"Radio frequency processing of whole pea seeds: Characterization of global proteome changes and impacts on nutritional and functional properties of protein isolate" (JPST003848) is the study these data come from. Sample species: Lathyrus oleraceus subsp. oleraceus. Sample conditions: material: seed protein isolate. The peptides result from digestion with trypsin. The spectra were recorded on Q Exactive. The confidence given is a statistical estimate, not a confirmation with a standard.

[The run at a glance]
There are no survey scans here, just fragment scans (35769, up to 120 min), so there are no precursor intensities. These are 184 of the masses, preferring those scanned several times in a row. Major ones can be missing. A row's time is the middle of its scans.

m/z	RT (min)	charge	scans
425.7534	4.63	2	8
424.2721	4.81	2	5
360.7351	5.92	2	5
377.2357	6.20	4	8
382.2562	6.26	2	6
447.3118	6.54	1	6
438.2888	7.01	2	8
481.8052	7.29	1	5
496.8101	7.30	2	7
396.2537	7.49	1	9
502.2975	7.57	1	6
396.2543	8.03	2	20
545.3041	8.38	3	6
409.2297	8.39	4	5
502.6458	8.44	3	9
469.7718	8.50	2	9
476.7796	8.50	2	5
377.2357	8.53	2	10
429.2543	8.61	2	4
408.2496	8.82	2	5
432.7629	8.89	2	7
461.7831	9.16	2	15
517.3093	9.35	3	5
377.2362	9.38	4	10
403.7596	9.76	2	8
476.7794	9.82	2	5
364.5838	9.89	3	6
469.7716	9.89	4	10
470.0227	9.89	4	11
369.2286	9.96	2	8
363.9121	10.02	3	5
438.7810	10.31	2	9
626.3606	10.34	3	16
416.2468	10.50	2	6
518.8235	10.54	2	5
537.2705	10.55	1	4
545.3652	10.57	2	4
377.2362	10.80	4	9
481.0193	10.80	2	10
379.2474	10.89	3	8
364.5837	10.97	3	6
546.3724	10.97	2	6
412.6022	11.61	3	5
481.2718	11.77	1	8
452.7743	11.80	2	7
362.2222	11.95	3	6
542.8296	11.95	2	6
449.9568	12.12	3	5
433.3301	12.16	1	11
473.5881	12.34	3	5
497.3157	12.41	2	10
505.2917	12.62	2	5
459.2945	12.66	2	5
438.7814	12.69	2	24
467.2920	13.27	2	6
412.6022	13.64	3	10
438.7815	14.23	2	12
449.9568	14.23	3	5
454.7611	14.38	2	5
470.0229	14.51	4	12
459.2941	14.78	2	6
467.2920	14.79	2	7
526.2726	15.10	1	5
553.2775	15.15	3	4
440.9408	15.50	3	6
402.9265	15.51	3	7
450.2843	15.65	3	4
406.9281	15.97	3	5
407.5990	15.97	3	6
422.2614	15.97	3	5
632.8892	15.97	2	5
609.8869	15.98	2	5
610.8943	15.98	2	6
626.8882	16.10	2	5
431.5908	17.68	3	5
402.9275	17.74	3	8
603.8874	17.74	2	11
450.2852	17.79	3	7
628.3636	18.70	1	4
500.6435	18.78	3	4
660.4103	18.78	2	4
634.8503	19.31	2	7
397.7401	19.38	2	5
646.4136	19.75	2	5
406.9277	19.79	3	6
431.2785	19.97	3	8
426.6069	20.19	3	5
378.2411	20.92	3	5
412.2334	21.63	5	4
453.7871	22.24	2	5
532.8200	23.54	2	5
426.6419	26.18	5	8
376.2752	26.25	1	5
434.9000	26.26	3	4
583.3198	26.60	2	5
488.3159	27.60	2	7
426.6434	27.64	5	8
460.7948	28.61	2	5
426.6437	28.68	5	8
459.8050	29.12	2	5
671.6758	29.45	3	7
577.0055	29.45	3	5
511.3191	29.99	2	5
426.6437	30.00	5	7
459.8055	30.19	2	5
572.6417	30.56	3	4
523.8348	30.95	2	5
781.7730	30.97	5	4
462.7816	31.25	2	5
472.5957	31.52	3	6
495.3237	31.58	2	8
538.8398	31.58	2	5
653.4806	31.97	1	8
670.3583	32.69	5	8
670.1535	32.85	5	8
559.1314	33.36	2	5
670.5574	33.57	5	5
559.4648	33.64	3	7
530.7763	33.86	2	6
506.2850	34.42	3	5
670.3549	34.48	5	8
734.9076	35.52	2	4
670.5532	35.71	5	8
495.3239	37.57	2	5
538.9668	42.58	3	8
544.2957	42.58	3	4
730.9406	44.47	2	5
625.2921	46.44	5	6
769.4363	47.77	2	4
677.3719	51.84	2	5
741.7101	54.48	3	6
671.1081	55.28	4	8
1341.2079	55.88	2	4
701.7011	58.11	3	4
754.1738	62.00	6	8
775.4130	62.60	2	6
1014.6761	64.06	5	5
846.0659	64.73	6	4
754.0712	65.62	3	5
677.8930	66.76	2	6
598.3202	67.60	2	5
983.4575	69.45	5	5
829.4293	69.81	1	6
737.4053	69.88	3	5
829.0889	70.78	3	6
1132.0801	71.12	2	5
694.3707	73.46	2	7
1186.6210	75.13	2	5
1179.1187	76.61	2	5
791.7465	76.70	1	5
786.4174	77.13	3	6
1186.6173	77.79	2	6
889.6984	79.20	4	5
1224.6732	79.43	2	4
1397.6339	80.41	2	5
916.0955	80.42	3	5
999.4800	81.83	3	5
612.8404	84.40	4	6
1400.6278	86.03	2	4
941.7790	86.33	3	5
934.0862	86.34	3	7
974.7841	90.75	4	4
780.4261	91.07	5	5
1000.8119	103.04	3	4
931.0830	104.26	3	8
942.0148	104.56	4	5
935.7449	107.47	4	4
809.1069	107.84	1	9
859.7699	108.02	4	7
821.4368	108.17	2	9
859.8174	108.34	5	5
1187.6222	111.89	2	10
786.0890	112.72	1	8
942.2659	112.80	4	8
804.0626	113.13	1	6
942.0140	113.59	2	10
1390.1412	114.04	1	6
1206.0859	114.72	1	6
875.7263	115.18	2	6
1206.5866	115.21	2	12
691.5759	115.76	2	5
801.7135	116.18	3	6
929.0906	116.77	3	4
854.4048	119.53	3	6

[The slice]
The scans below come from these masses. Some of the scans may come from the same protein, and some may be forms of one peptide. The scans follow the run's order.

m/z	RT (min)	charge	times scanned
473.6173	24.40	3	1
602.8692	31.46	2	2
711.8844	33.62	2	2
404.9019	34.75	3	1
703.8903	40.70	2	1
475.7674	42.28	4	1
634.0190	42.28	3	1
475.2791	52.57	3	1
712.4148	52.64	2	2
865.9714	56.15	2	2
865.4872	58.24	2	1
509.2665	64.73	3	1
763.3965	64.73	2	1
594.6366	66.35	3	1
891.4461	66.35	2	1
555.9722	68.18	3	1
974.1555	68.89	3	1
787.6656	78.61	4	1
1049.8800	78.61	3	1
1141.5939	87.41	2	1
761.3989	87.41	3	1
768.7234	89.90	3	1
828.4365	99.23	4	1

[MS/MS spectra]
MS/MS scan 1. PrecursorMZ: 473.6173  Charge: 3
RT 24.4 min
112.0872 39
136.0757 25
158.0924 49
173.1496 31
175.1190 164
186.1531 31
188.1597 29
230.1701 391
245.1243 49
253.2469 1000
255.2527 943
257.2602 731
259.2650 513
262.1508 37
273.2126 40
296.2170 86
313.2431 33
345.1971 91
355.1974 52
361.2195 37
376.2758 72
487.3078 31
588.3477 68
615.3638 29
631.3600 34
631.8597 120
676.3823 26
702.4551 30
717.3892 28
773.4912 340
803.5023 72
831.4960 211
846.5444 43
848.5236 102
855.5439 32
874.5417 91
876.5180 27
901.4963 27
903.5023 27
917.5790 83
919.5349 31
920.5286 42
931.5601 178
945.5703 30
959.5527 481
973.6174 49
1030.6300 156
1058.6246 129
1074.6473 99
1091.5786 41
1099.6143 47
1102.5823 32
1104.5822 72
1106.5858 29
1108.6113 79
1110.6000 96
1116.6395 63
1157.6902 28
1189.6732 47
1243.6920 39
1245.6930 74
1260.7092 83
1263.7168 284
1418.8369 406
Peak annotations: 175.1190 [y1], 262.1508 [y2], 361.2195 [y3], 588.3477 [y5], 717.3892 [y6], 1074.6473 [y7], 345.1971 [b1], 702.4551 [b2], 831.4960 [b3], 959.5527 [b4], 1058.6246 [b5], 1157.6902 [b6], 158.0924 [y1-17], 245.1243 [y2-17], 803.5023 [a3], 931.5601 [a4], 1030.6300 [a5], 1418.8369 [p], 112.0872 [imm(R-17)], 230.1701 [intact tag]
Suggested sequence: [TMT6plex]-DK[TMT6plex]EQVVSR
Certainty: firm, 99%
Lower-ranked matches: none
Source protein: CCT-theta (KIW84_061193, A0A9D4W3Q5)

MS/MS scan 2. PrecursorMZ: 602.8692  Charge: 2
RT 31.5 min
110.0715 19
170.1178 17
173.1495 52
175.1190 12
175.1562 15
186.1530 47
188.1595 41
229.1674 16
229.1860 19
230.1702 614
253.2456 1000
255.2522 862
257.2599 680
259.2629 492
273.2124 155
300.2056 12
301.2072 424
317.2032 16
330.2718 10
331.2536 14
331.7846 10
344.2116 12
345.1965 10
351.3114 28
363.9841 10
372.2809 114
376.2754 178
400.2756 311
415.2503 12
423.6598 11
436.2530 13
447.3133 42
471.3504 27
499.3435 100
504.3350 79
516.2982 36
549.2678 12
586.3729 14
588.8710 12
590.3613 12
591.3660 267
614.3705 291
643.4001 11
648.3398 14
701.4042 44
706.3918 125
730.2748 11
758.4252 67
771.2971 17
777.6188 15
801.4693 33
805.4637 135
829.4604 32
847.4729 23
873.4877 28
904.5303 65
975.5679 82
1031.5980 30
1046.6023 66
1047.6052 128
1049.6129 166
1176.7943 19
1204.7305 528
Peak annotations: 376.2754 [y1], 447.3133 [y2], 504.3350 [y3], 591.3660 [y4], 706.3918 [y5], 805.4637 [y6], 904.5303 [y7], 301.2072 [b1], 400.2756 [b2], 499.3435 [b3], 614.3705 [b4], 701.4042 [b5], 758.4252 [b6], 829.4604 [b7], 273.2124 [a1], 372.2809 [a2], 471.3504 [a3], 586.3729 [a4], 801.4693 [a7], 1204.7305 [p], 230.1702 [intact tag]
Suggested sequence: [TMT6plex]-AVVDSGAK[TMT6plex]
Certainty: firm, 99%
Lower-ranked matches: none
Source protein: CCT-theta (KIW84_061193, A0A9D4W3Q5)

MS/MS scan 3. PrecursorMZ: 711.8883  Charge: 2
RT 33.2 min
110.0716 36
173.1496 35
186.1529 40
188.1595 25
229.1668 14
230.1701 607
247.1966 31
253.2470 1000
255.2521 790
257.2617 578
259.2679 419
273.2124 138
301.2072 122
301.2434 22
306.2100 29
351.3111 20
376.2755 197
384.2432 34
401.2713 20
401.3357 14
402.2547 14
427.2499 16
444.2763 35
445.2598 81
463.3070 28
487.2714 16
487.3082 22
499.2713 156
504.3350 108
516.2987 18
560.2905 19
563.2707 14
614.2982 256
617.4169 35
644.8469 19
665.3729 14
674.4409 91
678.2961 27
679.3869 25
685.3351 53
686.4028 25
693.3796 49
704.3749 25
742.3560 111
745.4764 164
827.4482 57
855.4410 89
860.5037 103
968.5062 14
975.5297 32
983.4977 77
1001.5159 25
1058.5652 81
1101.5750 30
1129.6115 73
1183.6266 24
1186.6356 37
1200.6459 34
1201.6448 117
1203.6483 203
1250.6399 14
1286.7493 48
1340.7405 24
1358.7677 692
Peak annotations: 376.2755 [y1], 504.3350 [y2], 617.4169 [y3], 674.4409 [y4], 745.4764 [y5], 860.5037 [y6], 975.5297 [y7], 301.2072 [b1], 563.2707 [b3], 678.2961 [b4], 487.3082 [y2-17], 1058.5652 [y8-64], 384.2432 [b2-64], 499.2713 [b3-64], 614.2982 [b4-64], 685.3351 [b5-64], 742.3560 [b6-64], 855.4410 [b7-64], 983.4977 [b8-64], 273.2124 [a1], 230.1701 [intact tag]
Suggested sequence: [TMT6plex]-AM[Oxidation]DDAGLQK[TMT6plex]
Certainty: good, 90%
Lower-ranked matches: none
Source protein: Luminal-binding protein 4 (KIW84_070671, A0A9D4ZUR5)

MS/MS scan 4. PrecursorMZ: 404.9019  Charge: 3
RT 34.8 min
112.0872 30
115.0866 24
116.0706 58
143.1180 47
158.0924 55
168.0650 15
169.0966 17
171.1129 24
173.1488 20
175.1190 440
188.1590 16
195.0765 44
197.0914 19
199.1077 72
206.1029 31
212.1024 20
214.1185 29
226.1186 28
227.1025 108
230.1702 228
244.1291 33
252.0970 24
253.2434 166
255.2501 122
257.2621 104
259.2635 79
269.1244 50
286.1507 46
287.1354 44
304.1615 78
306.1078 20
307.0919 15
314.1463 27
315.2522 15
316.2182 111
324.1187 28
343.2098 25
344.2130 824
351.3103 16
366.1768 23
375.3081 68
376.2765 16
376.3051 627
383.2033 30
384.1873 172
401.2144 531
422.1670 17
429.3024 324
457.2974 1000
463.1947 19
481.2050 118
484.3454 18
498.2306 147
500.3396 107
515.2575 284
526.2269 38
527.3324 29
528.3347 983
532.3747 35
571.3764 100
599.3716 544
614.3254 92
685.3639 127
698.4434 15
Peak annotations: 175.1190 [y1], 304.1615 [y2], 401.2144 [y3], 515.2575 [y4], 614.3254 [y5], 685.3639 [y6], 344.2130 [b1], 457.2974 [b2], 528.3347 [b3], 599.3716 [b4], 698.4434 [b5], 158.0924 [y1-17], 286.1507 [y2-18], 287.1354 [y2-17], 383.2033 [y3-18], 384.1873 [y3-17], 498.2306 [y4-17], 316.2182 [a1], 429.3024 [a2], 500.3396 [a3], 571.3764 [a4], 143.1180 [internal AV-28], 171.1129 [internal AV], 199.1077 [internal PE-28], 212.1024 [internal NP], 214.1185 [internal VN], 227.1025 [internal PE], 112.0872 [imm(R-17)], 230.1702 [intact tag]
Suggested sequence: [TMT6plex]-NLAAVNPER
Certainty: firm, 99%
Lower-ranked matches: none
Source protein: Luminal-binding protein 4 (KIW84_070671, A0A9D4ZUR5)

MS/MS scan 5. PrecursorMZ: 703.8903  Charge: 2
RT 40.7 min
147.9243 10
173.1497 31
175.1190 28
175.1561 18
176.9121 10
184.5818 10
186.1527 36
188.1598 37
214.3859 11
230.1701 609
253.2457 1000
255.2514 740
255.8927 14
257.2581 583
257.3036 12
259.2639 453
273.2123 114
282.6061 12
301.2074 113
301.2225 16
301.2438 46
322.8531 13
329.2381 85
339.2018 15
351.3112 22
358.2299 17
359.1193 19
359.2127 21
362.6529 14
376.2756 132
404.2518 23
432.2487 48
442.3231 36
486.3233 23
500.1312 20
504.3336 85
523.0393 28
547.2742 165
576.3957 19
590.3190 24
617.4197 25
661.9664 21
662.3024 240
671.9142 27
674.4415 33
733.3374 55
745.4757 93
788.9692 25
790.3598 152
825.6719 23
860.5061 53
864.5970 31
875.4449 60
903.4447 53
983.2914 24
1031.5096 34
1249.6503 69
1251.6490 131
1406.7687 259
Relative to scan 3, this peptide measures about 16.00 Da lighter. The peaks in common include that scan's b1, y1, y2, y3, y4, y5 and y6. Shifted by that mass: scan 3's b3 to 547.2742, b4 to 662.3024.
Peak annotations: 376.2756 [y1], 504.3336 [y2], 617.4197 [y3], 674.4415 [y4], 745.4757 [y5], 860.5061 [y6], 301.2074 [b1], 432.2487 [b2], 547.2742 [b3], 662.3024 [b4], 733.3374 [b5], 790.3598 [b6], 903.4447 [b7], 1031.5096 [b8], 486.3233 [y2-18], 273.2123 [a1], 404.2518 [a2], 875.4449 [a7], 1406.7687 [p], 359.1193 [internal DDAG], 230.1701 [intact tag]
Suggested sequence: [TMT6plex]-AMDDAGLQK[TMT6plex]
Certainty: firm, 99%
Lower-ranked matches: none
Source protein: Luminal-binding protein 4 (KIW84_070671, A0A9D4ZUR5)

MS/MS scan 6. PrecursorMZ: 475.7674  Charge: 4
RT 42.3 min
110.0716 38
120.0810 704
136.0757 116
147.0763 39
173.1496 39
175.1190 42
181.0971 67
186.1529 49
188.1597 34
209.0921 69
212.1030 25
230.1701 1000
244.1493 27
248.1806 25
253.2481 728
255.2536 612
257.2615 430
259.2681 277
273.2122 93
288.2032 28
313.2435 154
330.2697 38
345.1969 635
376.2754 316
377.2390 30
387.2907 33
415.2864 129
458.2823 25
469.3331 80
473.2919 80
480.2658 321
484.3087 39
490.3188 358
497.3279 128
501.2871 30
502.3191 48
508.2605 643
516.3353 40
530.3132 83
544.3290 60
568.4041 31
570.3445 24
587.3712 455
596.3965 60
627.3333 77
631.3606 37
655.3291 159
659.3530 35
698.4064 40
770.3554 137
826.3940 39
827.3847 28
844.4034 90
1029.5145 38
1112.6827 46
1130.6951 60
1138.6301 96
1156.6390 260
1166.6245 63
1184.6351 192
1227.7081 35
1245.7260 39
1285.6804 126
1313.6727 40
Peak annotations: 376.2754 [y1], 490.3188 [y2], 587.3712 [y3], 1130.6951 [y6], 1245.7260 [y7], 345.1969 [b1], 508.2605 [b2], 655.3291 [b3], 770.3554 [b4], 827.3847 [b5], 1184.6351 [b6], 1313.6727 [b7], 473.2919 [y2-17], 570.3445 [y3-17], 698.4064 [y4-18], 1112.6827 [y6-18], 1227.7081 [y7-18], 1166.6245 [b6-18], 480.2658 [a2], 627.3333 [a3], 1156.6390 [a6], 1285.6804 [a7], 212.1030 [internal PN], 387.2907 [internal GK[TMT6plex]-28], 415.2864 [internal GK[TMT6plex]], 530.3132 [internal DGK[TMT6plex]], 544.3290 [internal GK[TMT6plex]E], 659.3530 [internal DGK[TMT6plex]E], 120.0810 [imm(F)], 136.0757 [imm(Y)], 230.1701 [intact tag]
Suggested sequence: [TMT6plex]-DYFDGK[TMT6plex]EPNK[TMT6plex]
Certainty: firm, 99%
Lower-ranked matches: none
Source protein: a variant or close relative of Luminal-binding protein 4 (KIW84_070671, A0A9D4ZUR5)

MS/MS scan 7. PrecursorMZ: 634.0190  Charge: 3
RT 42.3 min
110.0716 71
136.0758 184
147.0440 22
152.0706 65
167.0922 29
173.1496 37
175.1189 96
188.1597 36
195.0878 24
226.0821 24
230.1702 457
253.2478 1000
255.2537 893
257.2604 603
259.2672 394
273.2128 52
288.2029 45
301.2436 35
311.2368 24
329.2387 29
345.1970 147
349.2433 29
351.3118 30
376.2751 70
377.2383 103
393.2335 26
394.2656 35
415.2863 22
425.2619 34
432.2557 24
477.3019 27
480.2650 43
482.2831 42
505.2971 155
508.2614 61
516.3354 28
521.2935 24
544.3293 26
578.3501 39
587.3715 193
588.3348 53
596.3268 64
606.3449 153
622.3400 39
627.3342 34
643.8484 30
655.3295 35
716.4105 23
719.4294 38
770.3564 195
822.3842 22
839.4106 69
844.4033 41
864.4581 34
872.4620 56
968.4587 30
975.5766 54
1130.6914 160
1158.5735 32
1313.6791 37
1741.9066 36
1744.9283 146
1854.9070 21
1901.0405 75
Same neutral mass as scan 6, at another charge and at about the same time. Recurring here: scan 6's b1, b2, b3, b4, b7, y1, y3 and y6.
Peak annotations: 376.2751 [y1], 587.3715 [y3], 716.4105 [y4], 1130.6914 [y6], 345.1970 [b1], 508.2614 [b2], 655.3295 [b3], 770.3564 [b4], 1313.6791 [b7], 480.2650 [a2], 627.3342 [a3], 136.0758 [imm(Y)], 230.1702 [intact tag]
Suggested sequence: [TMT6plex]-DYFDGK[TMT6plex]EPNK[TMT6plex]
Certainty: firm, 99%
Lower-ranked matches: none
Source protein: a variant or close relative of Luminal-binding protein 4 (KIW84_070671, A0A9D4ZUR5)

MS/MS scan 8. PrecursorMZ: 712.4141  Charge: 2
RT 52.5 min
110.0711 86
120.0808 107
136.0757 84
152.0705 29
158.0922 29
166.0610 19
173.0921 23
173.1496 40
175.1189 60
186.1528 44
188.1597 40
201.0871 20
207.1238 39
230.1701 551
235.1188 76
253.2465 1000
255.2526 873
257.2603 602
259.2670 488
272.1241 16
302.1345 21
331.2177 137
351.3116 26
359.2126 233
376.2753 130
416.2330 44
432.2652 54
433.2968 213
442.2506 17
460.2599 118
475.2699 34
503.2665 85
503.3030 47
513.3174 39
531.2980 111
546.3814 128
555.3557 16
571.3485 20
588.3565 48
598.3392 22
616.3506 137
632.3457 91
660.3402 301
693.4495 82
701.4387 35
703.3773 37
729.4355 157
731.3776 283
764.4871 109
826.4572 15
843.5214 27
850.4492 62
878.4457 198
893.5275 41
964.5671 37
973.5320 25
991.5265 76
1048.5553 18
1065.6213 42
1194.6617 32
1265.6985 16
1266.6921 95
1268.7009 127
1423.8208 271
Peak annotations: 376.2753 [y1], 433.2968 [y2], 546.3814 [y3], 693.4495 [y4], 764.4871 [y5], 893.5275 [y6], 964.5671 [y7], 1065.6213 [y8], 359.2126 [b1], 460.2599 [b2], 531.2980 [b3], 660.3402 [b4], 731.3776 [b5], 878.4457 [b6], 991.5265 [b7], 1048.5553 [b8], 442.2506 [b2-18], 331.2177 [a1], 432.2652 [a2], 503.3030 [a3], 632.3457 [a4], 703.3773 [a5], 850.4492 [a6], 1423.8208 [p], 272.1241 [internal AEA], 302.1345 [internal TAE], 120.0808 [imm(F)], 230.1701 [intact tag]
Suggested sequence: [TMT6plex]-ETAEAFLGK[TMT6plex]
Certainty: firm, 99%
Lower-ranked matches: none
Source protein: Luminal-binding protein 4 (KIW84_070671, A0A9D4ZUR5)

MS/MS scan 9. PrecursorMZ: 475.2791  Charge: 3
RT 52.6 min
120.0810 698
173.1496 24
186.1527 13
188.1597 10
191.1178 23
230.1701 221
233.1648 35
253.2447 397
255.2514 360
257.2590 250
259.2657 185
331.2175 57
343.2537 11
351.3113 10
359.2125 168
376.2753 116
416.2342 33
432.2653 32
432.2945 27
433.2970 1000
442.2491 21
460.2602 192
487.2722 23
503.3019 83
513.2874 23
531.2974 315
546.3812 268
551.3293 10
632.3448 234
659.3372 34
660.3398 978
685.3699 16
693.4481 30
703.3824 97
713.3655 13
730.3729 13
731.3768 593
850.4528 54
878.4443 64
The same neutral mass as scan 8, at another charge and at about the same time. Shared peaks include scan 8's b3, b4, b5, b6, y1, y2, y3 and y4.
Peak annotations: 376.2753 [y1], 433.2970 [y2], 546.3812 [y3], 693.4481 [y4], 359.2125 [b1], 460.2602 [b2], 531.2974 [b3], 660.3398 [b4], 731.3768 [b5], 878.4443 [b6], 442.2491 [b2-18], 513.2874 [b3-18], 713.3655 [b5-18], 331.2175 [a1], 432.2653 [a2], 503.3019 [a3], 632.3448 [a4], 703.3824 [a5], 850.4528 [a6], 120.0810 [imm(F)], 230.1701 [intact tag]
Suggested sequence: [TMT6plex]-ETAEAFLGK[TMT6plex]
Certainty: firm, 99%
Lower-ranked matches: none
Source protein: Luminal-binding protein 4 (KIW84_070671, A0A9D4ZUR5)

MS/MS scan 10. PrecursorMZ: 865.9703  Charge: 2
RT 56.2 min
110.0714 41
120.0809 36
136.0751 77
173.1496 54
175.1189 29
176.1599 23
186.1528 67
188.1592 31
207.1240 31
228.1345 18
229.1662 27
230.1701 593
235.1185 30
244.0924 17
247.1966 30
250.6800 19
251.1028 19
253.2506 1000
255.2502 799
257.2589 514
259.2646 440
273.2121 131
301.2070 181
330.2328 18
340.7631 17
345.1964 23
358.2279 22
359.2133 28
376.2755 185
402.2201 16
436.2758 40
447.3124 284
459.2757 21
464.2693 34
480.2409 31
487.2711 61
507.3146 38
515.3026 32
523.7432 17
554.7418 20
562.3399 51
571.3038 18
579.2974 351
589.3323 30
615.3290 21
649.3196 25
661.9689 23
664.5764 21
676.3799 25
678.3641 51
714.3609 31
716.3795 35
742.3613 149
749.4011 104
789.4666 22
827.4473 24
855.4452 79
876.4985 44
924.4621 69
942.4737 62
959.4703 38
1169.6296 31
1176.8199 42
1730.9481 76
Peak annotations: 376.2755 [y1], 447.3124 [y2], 562.3399 [y3], 676.3799 [y4], 789.4666 [y5], 876.4985 [y6], 301.2070 [b1], 464.2693 [b2], 579.2974 [b3], 742.3613 [b4], 855.4452 [b5], 942.4737 [b6], 924.4621 [b6-18], 273.2121 [a1], 436.2758 [a2], 714.3609 [a4], 827.4473 [a5], 136.0751 [imm(Y)], 230.1701 [intact tag]
Suggested sequence: [TMT6plex]-AYDYLSINDAK[TMT6plex]
Certainty: firm, 99%
Lower-ranked matches: none
Source protein: 26S proteasome non-ATPase regulatory subunit 8 A (KIW84_060552, A0A9D5A2Z4)

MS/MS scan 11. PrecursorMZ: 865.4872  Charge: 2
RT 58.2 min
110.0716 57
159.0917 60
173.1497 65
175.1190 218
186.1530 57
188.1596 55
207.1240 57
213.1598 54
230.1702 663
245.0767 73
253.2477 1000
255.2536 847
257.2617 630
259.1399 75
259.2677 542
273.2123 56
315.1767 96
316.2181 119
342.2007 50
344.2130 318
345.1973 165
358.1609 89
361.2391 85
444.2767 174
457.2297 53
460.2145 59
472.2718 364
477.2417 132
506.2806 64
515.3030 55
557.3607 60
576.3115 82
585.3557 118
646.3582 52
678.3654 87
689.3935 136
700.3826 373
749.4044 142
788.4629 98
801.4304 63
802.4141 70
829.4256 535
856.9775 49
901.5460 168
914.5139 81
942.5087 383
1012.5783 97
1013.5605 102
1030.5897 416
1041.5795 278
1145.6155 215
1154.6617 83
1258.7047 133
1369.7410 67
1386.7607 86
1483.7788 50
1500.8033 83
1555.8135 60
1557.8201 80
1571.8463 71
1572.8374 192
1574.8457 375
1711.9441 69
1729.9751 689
Peak annotations: 175.1190 [y1], 477.2417 [y5], 576.3115 [y6], 689.3935 [y7], 345.1973 [y7(2+)], 788.4629 [y8], 901.5460 [y9], 1030.5897 [y10], 1145.6155 [y11], 1258.7047 [y12], 1386.7607 [y13], 344.2130 [b1], 472.2718 [b2], 585.3557 [b3], 700.3826 [b4], 829.4256 [b5], 942.5087 [b6], 1041.5795 [b7], 1154.6617 [b8], 259.1399 [y2-17], 460.2145 [y5-17], 1012.5783 [y10-18], 1013.5605 [y10-17], 1369.7410 [y13-17], 316.2181 [a1], 444.2767 [a2], 557.3607 [a3], 801.4304 [a5], 914.5139 [a6], 856.9775 [p-17(2+)], 1729.9751 [p], 213.1598 [internal IV], 245.0767 [internal DE], 342.2007 [internal EIV], 358.1609 [internal IDE], 457.2297 [internal DEIV], 230.1702 [intact tag]
Suggested sequence: [TMT6plex]-NQIDEIVLVGGSTR
Certainty: firm, 99%
Lower-ranked matches: none
Source protein: Luminal-binding protein 4 (KIW84_070671, A0A9D4ZUR5)

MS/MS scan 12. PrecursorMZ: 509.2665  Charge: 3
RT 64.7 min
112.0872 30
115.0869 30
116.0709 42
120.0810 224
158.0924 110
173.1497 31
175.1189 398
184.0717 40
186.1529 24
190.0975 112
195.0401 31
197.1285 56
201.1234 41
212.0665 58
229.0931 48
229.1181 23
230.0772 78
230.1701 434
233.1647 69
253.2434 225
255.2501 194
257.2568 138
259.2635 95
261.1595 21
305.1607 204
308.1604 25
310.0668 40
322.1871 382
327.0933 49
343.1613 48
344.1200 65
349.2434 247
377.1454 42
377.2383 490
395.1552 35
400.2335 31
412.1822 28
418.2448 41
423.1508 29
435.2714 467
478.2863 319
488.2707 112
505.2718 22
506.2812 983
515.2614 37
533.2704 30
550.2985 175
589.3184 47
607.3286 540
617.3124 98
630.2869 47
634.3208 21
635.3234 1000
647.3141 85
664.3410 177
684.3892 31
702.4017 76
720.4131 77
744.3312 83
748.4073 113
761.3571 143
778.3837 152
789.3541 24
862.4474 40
Peak annotations: 175.1189 [y1], 322.1871 [y2], 435.2714 [y3], 550.2985 [y4], 664.3410 [y5], 778.3837 [y6], 377.2383 [b1], 506.2812 [b2], 635.3234 [b3], 748.4073 [b4], 862.4474 [b5], 158.0924 [y1-17], 305.1607 [y2-17], 418.2448 [y3-17], 533.2704 [y4-17], 647.3141 [y5-17], 761.3571 [y6-17], 488.2707 [b2-18], 617.3124 [b3-18], 349.2434 [a1], 478.2863 [a2], 607.3286 [a3], 720.4131 [a4], 201.1234 [internal DL-28], 229.0931 [internal NN], 229.1181 [internal DL], 230.0772 [internal ND], 233.1647 [internal LF-28], 261.1595 [internal LF], 343.1613 [internal NDL], 344.1200 [internal NND], 112.0872 [imm(R-17)], 120.0810 [imm(F)], 230.1701 [intact tag]
Suggested sequence: [TMT6plex]-FEELNNDLFR
Certainty: firm, 99%
Lower-ranked matches: none
Source protein: Luminal-binding protein 4 (KIW84_070671, A0A9D4ZUR5)

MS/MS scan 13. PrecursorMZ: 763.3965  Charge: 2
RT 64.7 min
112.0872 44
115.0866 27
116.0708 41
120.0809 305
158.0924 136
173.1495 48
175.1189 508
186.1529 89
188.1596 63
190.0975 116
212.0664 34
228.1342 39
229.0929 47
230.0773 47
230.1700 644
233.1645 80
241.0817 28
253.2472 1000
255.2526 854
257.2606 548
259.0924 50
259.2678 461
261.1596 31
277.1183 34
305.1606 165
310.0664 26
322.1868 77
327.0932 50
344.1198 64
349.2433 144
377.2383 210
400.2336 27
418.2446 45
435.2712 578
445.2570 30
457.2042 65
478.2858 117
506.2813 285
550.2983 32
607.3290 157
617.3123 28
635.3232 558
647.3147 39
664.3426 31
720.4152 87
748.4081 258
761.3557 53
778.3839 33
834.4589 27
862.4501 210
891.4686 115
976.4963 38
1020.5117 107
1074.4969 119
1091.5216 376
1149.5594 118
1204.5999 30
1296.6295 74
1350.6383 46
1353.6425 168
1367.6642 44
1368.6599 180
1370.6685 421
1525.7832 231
The same neutral mass as scan 12, at another charge and at about the same time. Recurring here: scan 12's b4, b5, y1, y2, y3, y4, y5 and y6.
Peak annotations: 175.1189 [y1], 322.1868 [y2], 435.2712 [y3], 550.2983 [y4], 664.3426 [y5], 778.3839 [y6], 891.4686 [y7], 1020.5117 [y8], 1149.5594 [y9], 377.2383 [b1], 506.2813 [b2], 635.3232 [b3], 748.4081 [b4], 862.4501 [b5], 976.4963 [b6], 1091.5216 [b7], 1204.5999 [b8], 158.0924 [y1-17], 305.1606 [y2-17], 418.2446 [y3-17], 647.3147 [y5-17], 761.3557 [y6-17], 617.3123 [b3-18], 1074.4969 [b7-17], 349.2433 [a1], 478.2858 [a2], 607.3290 [a3], 720.4152 [a4], 834.4589 [a5], 1525.7832 [p], 228.1342 [internal LN], 229.0929 [internal NN], 230.0773 [internal ND], 233.1645 [internal LF-28], 241.0817 [internal EE-18], 259.0924 [internal EE], 261.1596 [internal LF], 344.1198 [internal NND], 457.2042 [internal LNND], 112.0872 [imm(R-17)], 120.0809 [imm(F)], 230.1700 [intact tag]
Suggested sequence: [TMT6plex]-FEELNNDLFR
Certainty: firm, 99%
Lower-ranked matches: none
Source protein: Luminal-binding protein 4 (KIW84_070671, A0A9D4ZUR5)

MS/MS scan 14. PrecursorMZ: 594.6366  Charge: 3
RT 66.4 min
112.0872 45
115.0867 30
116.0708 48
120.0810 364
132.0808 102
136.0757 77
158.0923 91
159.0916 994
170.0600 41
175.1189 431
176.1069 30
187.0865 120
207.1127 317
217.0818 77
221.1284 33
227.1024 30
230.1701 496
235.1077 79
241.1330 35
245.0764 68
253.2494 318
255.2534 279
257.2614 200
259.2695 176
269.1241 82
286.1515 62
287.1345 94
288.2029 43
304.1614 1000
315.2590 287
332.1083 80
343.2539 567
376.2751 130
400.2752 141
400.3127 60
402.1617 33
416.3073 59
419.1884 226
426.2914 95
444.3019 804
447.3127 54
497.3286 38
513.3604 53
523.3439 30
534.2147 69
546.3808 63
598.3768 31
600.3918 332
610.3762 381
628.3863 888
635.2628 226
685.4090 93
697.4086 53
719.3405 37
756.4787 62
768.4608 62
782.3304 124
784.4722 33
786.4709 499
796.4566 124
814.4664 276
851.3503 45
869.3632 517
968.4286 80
Peak annotations: 175.1189 [y1], 304.1614 [y2], 419.1884 [y3], 534.2147 [y4], 635.2628 [y5], 782.3304 [y6], 869.3632 [y7], 968.4286 [y8], 343.2539 [b1], 444.3019 [b2], 628.3863 [b4], 814.4664 [b5], 158.0923 [y1-17], 286.1515 [y2-18], 287.1345 [y2-17], 402.1617 [y3-17], 851.3503 [y7-18], 426.2914 [b2-18], 523.3439 [b3-18], 610.3762 [b4-18], 796.4566 [b5-18], 315.2590 [a1], 416.3073 [a2], 513.3604 [a3], 600.3918 [a4], 786.4709 [a5], 207.1127 [internal SF-28], 217.0818 [internal TD], 235.1077 [internal SF], 245.0764 [internal DE], 332.1083 [internal TDD], 112.0872 [imm(R-17)], 120.0810 [imm(F)], 159.0916 [imm(W)], 230.1701 [intact tag]
Suggested sequence: [TMT6plex]-ITPSWVSFTDDER
Certainty: firm, 99%
Lower-ranked matches: none
Source protein: a variant or close relative of Luminal-binding protein 4 (KIW84_070671, A0A9D4ZUR5)

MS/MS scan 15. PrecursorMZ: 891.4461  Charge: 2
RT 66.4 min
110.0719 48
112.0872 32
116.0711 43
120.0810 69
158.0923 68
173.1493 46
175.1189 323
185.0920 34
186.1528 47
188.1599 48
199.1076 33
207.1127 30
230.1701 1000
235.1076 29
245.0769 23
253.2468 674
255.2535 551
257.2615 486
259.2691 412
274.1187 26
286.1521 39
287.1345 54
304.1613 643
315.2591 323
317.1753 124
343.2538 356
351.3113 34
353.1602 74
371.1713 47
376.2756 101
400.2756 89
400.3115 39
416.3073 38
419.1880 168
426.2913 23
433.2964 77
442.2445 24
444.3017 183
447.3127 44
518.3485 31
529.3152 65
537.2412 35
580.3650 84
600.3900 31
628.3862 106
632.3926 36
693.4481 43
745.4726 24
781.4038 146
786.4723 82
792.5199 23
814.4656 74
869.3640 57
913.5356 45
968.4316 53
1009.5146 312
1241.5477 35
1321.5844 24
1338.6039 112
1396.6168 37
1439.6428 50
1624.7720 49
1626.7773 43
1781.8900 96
The same neutral mass as scan 14, at another charge and at about the same time. Recurring here: that scan's b2, b4, b5, y1, y2, y3, y7 and y8.
Peak annotations: 175.1189 [y1], 304.1613 [y2], 419.1880 [y3], 869.3640 [y7], 968.4316 [y8], 1241.5477 [y10], 1338.6039 [y11], 1439.6428 [y12], 343.2538 [b1], 444.3017 [b2], 628.3862 [b4], 814.4656 [b5], 913.5356 [b6], 158.0923 [y1-17], 286.1521 [y2-18], 287.1345 [y2-17], 426.2913 [b2-18], 315.2591 [a1], 416.3073 [a2], 600.3900 [a4], 786.4723 [a5], 1781.8900 [p], 353.1602 [internal PSW-18], 371.1713 [internal PSW], 112.0872 [imm(R-17)], 120.0810 [imm(F)], 230.1701 [intact tag]
Suggested sequence: [TMT6plex]-ITPSWVSFTDDER
Certainty: firm, 99%
Lower-ranked matches: none
Source protein: a variant or close relative of Luminal-binding protein 4 (KIW84_070671, A0A9D4ZUR5)

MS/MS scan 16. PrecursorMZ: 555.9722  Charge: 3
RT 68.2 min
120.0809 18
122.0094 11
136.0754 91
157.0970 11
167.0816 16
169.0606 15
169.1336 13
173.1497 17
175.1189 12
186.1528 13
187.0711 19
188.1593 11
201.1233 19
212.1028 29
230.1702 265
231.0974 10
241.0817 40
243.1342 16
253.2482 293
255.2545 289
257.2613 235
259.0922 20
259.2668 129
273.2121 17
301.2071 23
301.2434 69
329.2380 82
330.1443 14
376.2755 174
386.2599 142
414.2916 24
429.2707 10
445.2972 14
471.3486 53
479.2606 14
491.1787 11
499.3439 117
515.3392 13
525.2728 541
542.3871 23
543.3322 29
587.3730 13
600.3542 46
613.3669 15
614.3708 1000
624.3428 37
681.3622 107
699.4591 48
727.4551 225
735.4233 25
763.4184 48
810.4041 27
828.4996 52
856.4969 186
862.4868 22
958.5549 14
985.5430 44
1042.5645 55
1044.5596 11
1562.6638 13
Peak annotations: 376.2755 [y1], 525.2728 [y2], 624.3428 [y3], 681.3622 [y4], 810.4041 [y5], 329.2380 [b1], 386.2599 [b2], 499.3439 [b3], 614.3708 [b4], 727.4551 [b5], 856.4969 [b6], 985.5430 [b7], 1042.5645 [b8], 301.2434 [a1], 471.3486 [a3], 699.4591 [a5], 828.4996 [a6], 157.0970 [internal GV], 169.0606 [internal EG-18], 187.0711 [internal EG], 231.0974 [internal EE-28], 241.0817 [internal EE-18], 243.1342 [internal LE], 259.0922 [internal EE], 230.1702 [intact tag]
Suggested sequence: [+229.1629]-VGIDLEEGVC[+45.9877]K[+229.1629]
Certainty: good, 90%
Lower-ranked matches: none
Source protein: CCT-theta (KIW84_061193, A0A9D4W3Q5)

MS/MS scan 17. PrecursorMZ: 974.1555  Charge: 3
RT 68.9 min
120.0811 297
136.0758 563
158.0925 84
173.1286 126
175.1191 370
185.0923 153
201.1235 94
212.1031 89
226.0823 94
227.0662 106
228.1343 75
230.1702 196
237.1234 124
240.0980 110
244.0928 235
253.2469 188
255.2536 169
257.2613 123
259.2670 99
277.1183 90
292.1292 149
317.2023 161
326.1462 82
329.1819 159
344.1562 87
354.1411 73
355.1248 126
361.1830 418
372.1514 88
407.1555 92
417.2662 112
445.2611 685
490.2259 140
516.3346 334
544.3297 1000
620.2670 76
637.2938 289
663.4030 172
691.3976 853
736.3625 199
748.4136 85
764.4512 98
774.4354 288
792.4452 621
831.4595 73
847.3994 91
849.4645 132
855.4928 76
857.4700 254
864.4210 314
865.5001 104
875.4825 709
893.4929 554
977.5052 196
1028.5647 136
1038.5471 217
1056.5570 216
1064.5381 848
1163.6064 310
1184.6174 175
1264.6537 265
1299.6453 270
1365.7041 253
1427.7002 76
Peak annotations: 175.1191 [y1], 361.1830 [y3], 490.2259 [y4], 637.2938 [y5], 736.3625 [y6], 864.4210 [y7], 977.5052 [y8], 1064.5381 [y9], 1163.6064 [y10], 1264.6537 [y11], 1365.7041 [y12], 317.2023 [b1], 445.2611 [b2], 544.3297 [b3], 691.3976 [b4], 792.4452 [b5], 893.4929 [b6], 1056.5570 [b7], 1184.6174 [b8], 1299.6453 [b9], 1427.7002 [b10], 158.0925 [y1-17], 344.1562 [y3-17], 620.2670 [y5-17], 847.3994 [y7-17], 774.4354 [b5-18], 875.4825 [b6-18], 1038.5471 [b7-18], 417.2662 [a2], 516.3346 [a3], 663.4030 [a4], 764.4512 [a5], 865.5001 [a6], 1028.5647 [a7], 173.1286 [internal TV-28], 201.1235 [internal TV], 228.1343 [internal QV], 244.0928 [internal QD], 277.1183 [internal FE], 292.1292 [internal YQ], 329.1819 [internal SIQ], 372.1514 [internal QDQ], 407.1555 [internal YQD], 120.0811 [imm(F)], 136.0758 [imm(Y)], 230.1702 [intact tag]
Suggested sequence: [TMT6plex]-SQVFTTYQDQQTTVSIQVFEGER
Certainty: firm, 99%
Lower-ranked matches: none
Source protein: Luminal-binding protein 4 (KIW84_070671, A0A9D4ZUR5)

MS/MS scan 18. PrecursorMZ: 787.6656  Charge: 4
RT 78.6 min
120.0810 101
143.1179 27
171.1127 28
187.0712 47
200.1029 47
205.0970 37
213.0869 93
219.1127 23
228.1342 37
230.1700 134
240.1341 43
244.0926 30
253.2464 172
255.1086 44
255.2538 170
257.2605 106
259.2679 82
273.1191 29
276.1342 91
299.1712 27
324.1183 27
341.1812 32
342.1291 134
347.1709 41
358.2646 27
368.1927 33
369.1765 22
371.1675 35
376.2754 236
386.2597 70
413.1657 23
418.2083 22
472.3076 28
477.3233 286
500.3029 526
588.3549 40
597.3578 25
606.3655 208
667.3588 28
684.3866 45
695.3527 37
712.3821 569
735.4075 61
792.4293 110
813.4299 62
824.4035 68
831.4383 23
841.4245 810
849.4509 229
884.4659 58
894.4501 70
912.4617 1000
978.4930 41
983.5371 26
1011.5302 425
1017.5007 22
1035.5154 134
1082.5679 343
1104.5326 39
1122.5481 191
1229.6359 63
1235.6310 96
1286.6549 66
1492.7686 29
Peak annotations: 376.2754 [y1], 477.3233 [y2], 606.3655 [y3], 735.4075 [y4], 792.4293 [y5], 849.4509 [y6], 978.4930 [y7], 1035.5154 [y8], 1122.5481 [y9], 1235.6310 [y10], 1492.7686 [y13], 386.2597 [b2], 500.3029 [b3], 597.3578 [b4], 712.3821 [b5], 841.4245 [b6], 912.4617 [b7], 1011.5302 [b8], 1082.5679 [b9], 1229.6359 [b10], 1286.6549 [b11], 588.3549 [y3-18], 831.4383 [y6-18], 1017.5007 [y8-18], 1104.5326 [y9-18], 695.3527 [b5-17], 824.4035 [b6-17], 894.4501 [b7-18], 358.2646 [a2], 472.3076 [a3], 684.3866 [a5], 813.4299 [a6], 884.4659 [a7], 983.5371 [a8], 143.1179 [internal AV-28], 171.1127 [internal AV], 187.0712 [internal GE], 200.1029 [internal GAA], 205.0970 [internal FG], 213.0869 [internal PD], 219.1127 [internal AF], 228.1342 [internal VQ], 244.0926 [internal GEG], 255.1086 [internal QGS-18], 273.1191 [internal QGS], 276.1342 [internal AFG], 299.1712 [internal AVQ], 324.1183 [internal PDE-18], 342.1291 [internal PDE], 347.1709 [internal AFGA], 413.1657 [internal PDEA], 120.0810 [imm(F)], 230.1700 [intact tag]
Suggested sequence: [TMT6plex]-GVNPDEAVAFGAAVQGSILSGEGGEETK[TMT6plex]
Certainty: firm, 99%
Lower-ranked matches: none
Source protein: Luminal-binding protein 4 (KIW84_070671, A0A9D4ZUR5)

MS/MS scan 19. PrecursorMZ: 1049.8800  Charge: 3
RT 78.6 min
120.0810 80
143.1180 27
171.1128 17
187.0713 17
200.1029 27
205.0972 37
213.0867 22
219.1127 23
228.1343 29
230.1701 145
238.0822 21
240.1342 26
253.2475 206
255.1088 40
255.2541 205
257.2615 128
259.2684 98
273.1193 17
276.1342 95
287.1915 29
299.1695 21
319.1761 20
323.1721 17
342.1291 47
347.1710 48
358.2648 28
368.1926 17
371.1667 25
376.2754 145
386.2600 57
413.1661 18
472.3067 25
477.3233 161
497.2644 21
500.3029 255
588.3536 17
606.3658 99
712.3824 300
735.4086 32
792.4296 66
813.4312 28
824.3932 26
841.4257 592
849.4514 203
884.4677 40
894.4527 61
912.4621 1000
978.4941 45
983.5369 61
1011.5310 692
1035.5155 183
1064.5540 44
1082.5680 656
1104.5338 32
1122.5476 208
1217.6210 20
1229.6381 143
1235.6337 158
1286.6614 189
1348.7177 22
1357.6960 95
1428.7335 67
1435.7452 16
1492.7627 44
The same neutral mass as scan 18, at another charge and at about the same time. Recurring here: that scan's y4, y5, y6, y7, y8, y9, y10 and y13.
Peak annotations: 376.2754 [y1], 477.3233 [y2], 606.3658 [y3], 735.4086 [y4], 792.4296 [y5], 849.4514 [y6], 978.4941 [y7], 1035.5155 [y8], 1122.5476 [y9], 1235.6337 [y10], 1348.7177 [y11], 1435.7452 [y12], 1492.7627 [y13], 287.1915 [b1], 386.2600 [b2], 500.3029 [b3], 712.3824 [b5], 841.4257 [b6], 912.4621 [b7], 1011.5310 [b8], 1082.5680 [b9], 1229.6381 [b10], 1286.6614 [b11], 1357.6960 [b12], 1428.7335 [b13], 588.3536 [y3-18], 1104.5338 [y9-18], 1217.6210 [y10-18], 824.3932 [b6-17], 894.4527 [b7-18], 1064.5540 [b9-18], 358.2648 [a2], 472.3067 [a3], 813.4312 [a6], 884.4677 [a7], 983.5369 [a8], 143.1180 [internal AV-28], 171.1128 [internal AV], 187.0713 [internal GE], 200.1029 [internal GAA], 205.0972 [internal FG], 213.0867 [internal PD], 219.1127 [internal AF], 228.1343 [internal VQ], 255.1088 [internal QGS-18], 273.1193 [internal QGS], 276.1342 [internal AFG], 299.1695 [internal AVQ], 342.1291 [internal PDE], 347.1710 [internal AFGA], 413.1661 [internal PDEA], 120.0810 [imm(F)], 230.1701 [intact tag]
Suggested sequence: [TMT6plex]-GVNPDEAVAFGAAVQGSILSGEGGEETK[TMT6plex]
Certainty: firm, 99%
Lower-ranked matches: none
Source protein: Luminal-binding protein 4 (KIW84_070671, A0A9D4ZUR5)

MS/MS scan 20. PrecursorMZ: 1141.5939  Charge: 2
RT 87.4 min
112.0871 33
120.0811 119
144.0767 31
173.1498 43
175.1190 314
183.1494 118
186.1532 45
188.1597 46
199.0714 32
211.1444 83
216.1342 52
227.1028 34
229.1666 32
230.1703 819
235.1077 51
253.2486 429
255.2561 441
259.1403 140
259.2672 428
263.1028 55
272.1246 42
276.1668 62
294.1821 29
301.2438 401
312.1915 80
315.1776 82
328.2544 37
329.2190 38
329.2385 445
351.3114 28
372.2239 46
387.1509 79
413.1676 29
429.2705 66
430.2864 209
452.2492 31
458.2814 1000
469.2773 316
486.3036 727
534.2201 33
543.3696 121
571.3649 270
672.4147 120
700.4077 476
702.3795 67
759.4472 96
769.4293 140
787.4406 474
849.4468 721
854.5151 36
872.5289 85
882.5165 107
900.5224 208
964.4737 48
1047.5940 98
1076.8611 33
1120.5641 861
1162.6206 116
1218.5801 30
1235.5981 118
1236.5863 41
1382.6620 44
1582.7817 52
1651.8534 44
Peak annotations: 175.1190 [y1], 276.1668 [y2], 486.3036 [y4], 702.3795 [y6], 849.4468 [y7], 964.4737 [y8], 1120.5641 [y10], 1235.5981 [y11], 1382.6620 [y12], 1582.7817 [y14], 329.2385 [b1], 458.2814 [b2], 571.3649 [b3], 700.4077 [b4], 787.4406 [b5], 900.5224 [b6], 1047.5940 [b7], 1162.6206 [b8], 259.1403 [y2-17], 372.2239 [y3-17], 469.2773 [y4-17], 769.4293 [b5-18], 882.5165 [b6-18], 301.2438 [a1], 430.2864 [a2], 543.3696 [a3], 672.4147 [a4], 759.4472 [a5], 872.5289 [a6], 183.1494 [internal PL-28], 211.1444 [internal PL], 227.1028 [internal EP], 235.1077 [internal FS], 263.1028 [internal FD], 272.1246 [internal DGV], 294.1821 [internal PLT-18], 312.1915 [internal PLT], 387.1509 [internal DGVD], 112.0871 [imm(R-17)], 120.0811 [imm(F)], 230.1703 [intact tag]
Suggested sequence: [TMT6plex]-VEIESLFDGVDFSEPLTR
Certainty: firm, 99%
Lower-ranked matches: none
Source protein: Luminal-binding protein 4 (KIW84_070671, A0A9D4ZUR5)

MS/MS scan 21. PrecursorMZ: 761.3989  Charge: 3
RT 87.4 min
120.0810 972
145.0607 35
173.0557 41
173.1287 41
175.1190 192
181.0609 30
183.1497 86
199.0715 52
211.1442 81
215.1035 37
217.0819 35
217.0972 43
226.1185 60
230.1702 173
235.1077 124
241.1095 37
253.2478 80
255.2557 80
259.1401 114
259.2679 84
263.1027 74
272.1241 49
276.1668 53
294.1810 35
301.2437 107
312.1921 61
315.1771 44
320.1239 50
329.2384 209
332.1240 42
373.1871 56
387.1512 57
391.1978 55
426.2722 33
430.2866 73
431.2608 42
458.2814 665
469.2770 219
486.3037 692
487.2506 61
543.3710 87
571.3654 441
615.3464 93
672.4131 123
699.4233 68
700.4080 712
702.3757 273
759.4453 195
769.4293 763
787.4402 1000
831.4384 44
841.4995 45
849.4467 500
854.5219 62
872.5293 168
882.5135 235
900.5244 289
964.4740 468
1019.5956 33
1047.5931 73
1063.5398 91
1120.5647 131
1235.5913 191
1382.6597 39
The same neutral mass as scan 20, at another charge and at about the same time. The peaks in common include that scan's y2, y4, y6, y7, y8, y10, y11 and y12.
Peak annotations: 175.1190 [y1], 276.1668 [y2], 486.3037 [y4], 615.3464 [y5], 702.3757 [y6], 849.4467 [y7], 964.4740 [y8], 1063.5398 [y9], 1120.5647 [y10], 1235.5913 [y11], 1382.6597 [y12], 329.2384 [b1], 458.2814 [b2], 571.3654 [b3], 700.4080 [b4], 787.4402 [b5], 900.5244 [b6], 1047.5931 [b7], 259.1401 [y2-17], 469.2770 [y4-17], 831.4384 [y7-18], 769.4293 [b5-18], 882.5135 [b6-18], 301.2437 [a1], 430.2866 [a2], 543.3710 [a3], 672.4131 [a4], 759.4453 [a5], 872.5293 [a6], 1019.5956 [a7], 145.0607 [internal DG-28], 173.0557 [internal DG], 183.1497 [internal PL-28], 199.0715 [internal ES-18], 211.1442 [internal PL], 215.1035 [internal VD], 217.0819 [internal ES], 217.0972 [internal FS-18], 235.1077 [internal FS], 263.1027 [internal FD], 272.1241 [internal DGV], 294.1810 [internal PLT-18], 312.1921 [internal PLT], 320.1239 [internal FDG], 387.1512 [internal DGVD], 120.0810 [imm(F)], 230.1702 [intact tag]
Suggested sequence: [TMT6plex]-VEIESLFDGVDFSEPLTR
Certainty: firm, 99%
Lower-ranked matches: none
Source protein: Luminal-binding protein 4 (KIW84_070671, A0A9D4ZUR5)

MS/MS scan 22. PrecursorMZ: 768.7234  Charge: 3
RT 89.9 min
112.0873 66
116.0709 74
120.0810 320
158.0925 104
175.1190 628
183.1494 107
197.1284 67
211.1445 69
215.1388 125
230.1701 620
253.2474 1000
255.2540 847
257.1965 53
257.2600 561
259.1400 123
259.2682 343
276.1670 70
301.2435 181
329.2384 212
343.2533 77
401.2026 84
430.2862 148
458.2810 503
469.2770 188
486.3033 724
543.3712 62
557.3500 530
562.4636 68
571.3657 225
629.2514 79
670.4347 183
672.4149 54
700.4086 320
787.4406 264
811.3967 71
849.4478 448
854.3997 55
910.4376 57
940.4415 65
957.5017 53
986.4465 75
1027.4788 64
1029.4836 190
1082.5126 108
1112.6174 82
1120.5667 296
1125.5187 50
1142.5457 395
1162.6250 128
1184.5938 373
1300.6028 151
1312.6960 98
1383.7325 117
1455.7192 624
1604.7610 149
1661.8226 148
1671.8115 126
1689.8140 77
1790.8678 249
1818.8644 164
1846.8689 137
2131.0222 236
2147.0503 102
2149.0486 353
Relative to scan 21, this peptide measures about 21.97 Da heavier. The peaks in common include that scan's b3, b4, b5, y1, y2, y4, y7 and y10.
Peak annotations: 175.1190 [y1], 276.1670 [y2], 486.3033 [y4], 849.4478 [y7], 1120.5667 [y10], 1604.7610 [y14], 1846.8689 [y16], 329.2384 [b1], 458.2810 [b2], 571.3657 [b3], 700.4086 [b4], 787.4406 [b5], 1184.5938 [b8], 1455.7192 [b11], 1689.8140 [b13], 1818.8644 [b14], 158.0925 [y1-17], 259.1400 [y2-17], 469.2770 [y4-17], 1671.8115 [b13-18], 301.2435 [a1], 430.2862 [a2], 543.3712 [a3], 672.4149 [a4], 1661.8226 [a13], 1790.8678 [a14], 183.1494 [internal PL-28], 197.1284 [internal LT-18], 211.1445 [internal PL], 215.1388 [internal LT], 112.0873 [imm(R-17)], 120.0810 [imm(F)], 230.1701 [intact tag]
Suggested sequence: [TMT6plex]-VEIESLFDGVDFSEPLTR and a sodium ion in place of a proton (+21.982 Da), position not fixed by the fragments
Certainty: good, 90%
Lower-ranked matches: none
Source protein: Luminal-binding protein 4 (KIW84_070671, A0A9D4ZUR5)

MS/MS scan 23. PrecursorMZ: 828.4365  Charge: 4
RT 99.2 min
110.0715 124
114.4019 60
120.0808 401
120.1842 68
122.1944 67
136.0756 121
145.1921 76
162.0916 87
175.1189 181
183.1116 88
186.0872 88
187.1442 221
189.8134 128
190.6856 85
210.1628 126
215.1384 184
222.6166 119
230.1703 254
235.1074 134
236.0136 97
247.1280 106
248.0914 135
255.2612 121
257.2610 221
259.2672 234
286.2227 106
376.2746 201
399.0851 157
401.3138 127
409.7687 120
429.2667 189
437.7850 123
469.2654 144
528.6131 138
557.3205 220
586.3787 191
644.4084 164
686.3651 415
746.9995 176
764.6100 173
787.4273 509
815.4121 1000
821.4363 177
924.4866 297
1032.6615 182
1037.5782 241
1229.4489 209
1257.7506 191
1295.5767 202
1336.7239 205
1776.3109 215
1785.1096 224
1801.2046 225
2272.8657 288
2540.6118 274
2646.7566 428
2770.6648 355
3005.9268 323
Peak annotations: 175.1189 [y1], 787.4273 [y7], 924.4866 [y8], 1037.5782 [y9], 1336.7239 [y12], 821.4363 [y15(2+)], 429.2667 [b2], 557.3205 [b3], 686.3651 [b4], 815.4121 [b5], 110.0715 [imm(H)], 120.0808 [imm(F)], 230.1703 [intact tag]
Suggested sequence: [TMT6plex]-AQQEEIGDGANLTISFAGELLHGAEELIR
Certainty: good, 90%
Lower-ranked matches: none
Source protein: CCT-theta (KIW84_061193, A0A9D4W3Q5)

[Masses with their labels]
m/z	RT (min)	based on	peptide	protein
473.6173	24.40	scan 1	[TMT6plex]-DK[TMT6plex]EQVVSR	CCT-theta (A0A9D4W3Q5)
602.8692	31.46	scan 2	[TMT6plex]-AVVDSGAK[TMT6plex]	CCT-theta (A0A9D4W3Q5)
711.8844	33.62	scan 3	[TMT6plex]-AM[Oxidation]DDAGLQK[TMT6plex]	Luminal-binding protein 4 (A0A9D4ZUR5)
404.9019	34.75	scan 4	[TMT6plex]-NLAAVNPER	Luminal-binding protein 4 (A0A9D4ZUR5)
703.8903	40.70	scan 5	[TMT6plex]-AMDDAGLQK[TMT6plex]	Luminal-binding protein 4 (A0A9D4ZUR5)
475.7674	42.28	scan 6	[TMT6plex]-DYFDGK[TMT6plex]EPNK[TMT6plex]	a variant or close relative of Luminal-binding protein 4 (A0A9D4ZUR5)
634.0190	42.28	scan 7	[TMT6plex]-DYFDGK[TMT6plex]EPNK[TMT6plex]	a variant or close relative of Luminal-binding protein 4 (A0A9D4ZUR5)
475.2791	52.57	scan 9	[TMT6plex]-ETAEAFLGK[TMT6plex]	Luminal-binding protein 4 (A0A9D4ZUR5)
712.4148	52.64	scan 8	[TMT6plex]-ETAEAFLGK[TMT6plex]	Luminal-binding protein 4 (A0A9D4ZUR5)
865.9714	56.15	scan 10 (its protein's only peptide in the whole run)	[TMT6plex]-AYDYLSINDAK[TMT6plex]	26S proteasome non-ATPase regulatory subunit 8 A (A0A9D5A2Z4) (rests on one peptide)
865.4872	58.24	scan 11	[TMT6plex]-NQIDEIVLVGGSTR	Luminal-binding protein 4 (A0A9D4ZUR5)
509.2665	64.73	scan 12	[TMT6plex]-FEELNNDLFR	Luminal-binding protein 4 (A0A9D4ZUR5)
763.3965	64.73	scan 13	[TMT6plex]-FEELNNDLFR	Luminal-binding protein 4 (A0A9D4ZUR5)
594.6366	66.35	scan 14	[TMT6plex]-ITPSWVSFTDDER	a variant or close relative of Luminal-binding protein 4 (A0A9D4ZUR5)
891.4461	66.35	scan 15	[TMT6plex]-ITPSWVSFTDDER	a variant or close relative of Luminal-binding protein 4 (A0A9D4ZUR5)
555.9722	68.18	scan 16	[+229.1629]-VGIDLEEGVC[+45.9877]K[+229.1629]	CCT-theta (A0A9D4W3Q5)
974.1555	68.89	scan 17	[TMT6plex]-SQVFTTYQDQQTTVSIQVFEGER	Luminal-binding protein 4 (A0A9D4ZUR5)
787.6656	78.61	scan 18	[TMT6plex]-GVNPDEAVAFGAAVQGSILSGEGGEETK[TMT6plex]	Luminal-binding protein 4 (A0A9D4ZUR5)
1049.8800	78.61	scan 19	[TMT6plex]-GVNPDEAVAFGAAVQGSILSGEGGEETK[TMT6plex]	Luminal-binding protein 4 (A0A9D4ZUR5)
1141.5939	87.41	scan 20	[TMT6plex]-VEIESLFDGVDFSEPLTR	Luminal-binding protein 4 (A0A9D4ZUR5)
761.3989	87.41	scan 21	[TMT6plex]-VEIESLFDGVDFSEPLTR	Luminal-binding protein 4 (A0A9D4ZUR5)
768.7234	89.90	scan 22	[TMT6plex]-VEIESLFDGVDFSEPLTR with a sodium ion in place of a proton (+21.982 Da); the site is not settled	Luminal-binding protein 4 (A0A9D4ZUR5)
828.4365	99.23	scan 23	[TMT6plex]-AQQEEIGDGANLTISFAGELLHGAEELIR	CCT-theta (A0A9D4W3Q5)

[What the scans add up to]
- Scans 1, 2, 16 and 23: 4 peptides of CCT-theta (KIW84_061193, A0A9D4W3Q5). These scans cover residues 93-121, 159-166, 286-293 and 482-492 of its 547 residues.
- Scans 3, 4, 5, 6, 7, 8, 9, 11, 12, 13, 14, 15, 17, 18, 19, 20, 21 and 22: 10 peptides of Luminal-binding protein 4 (KIW84_070671, A0A9D4ZUR5) or of its close relatives.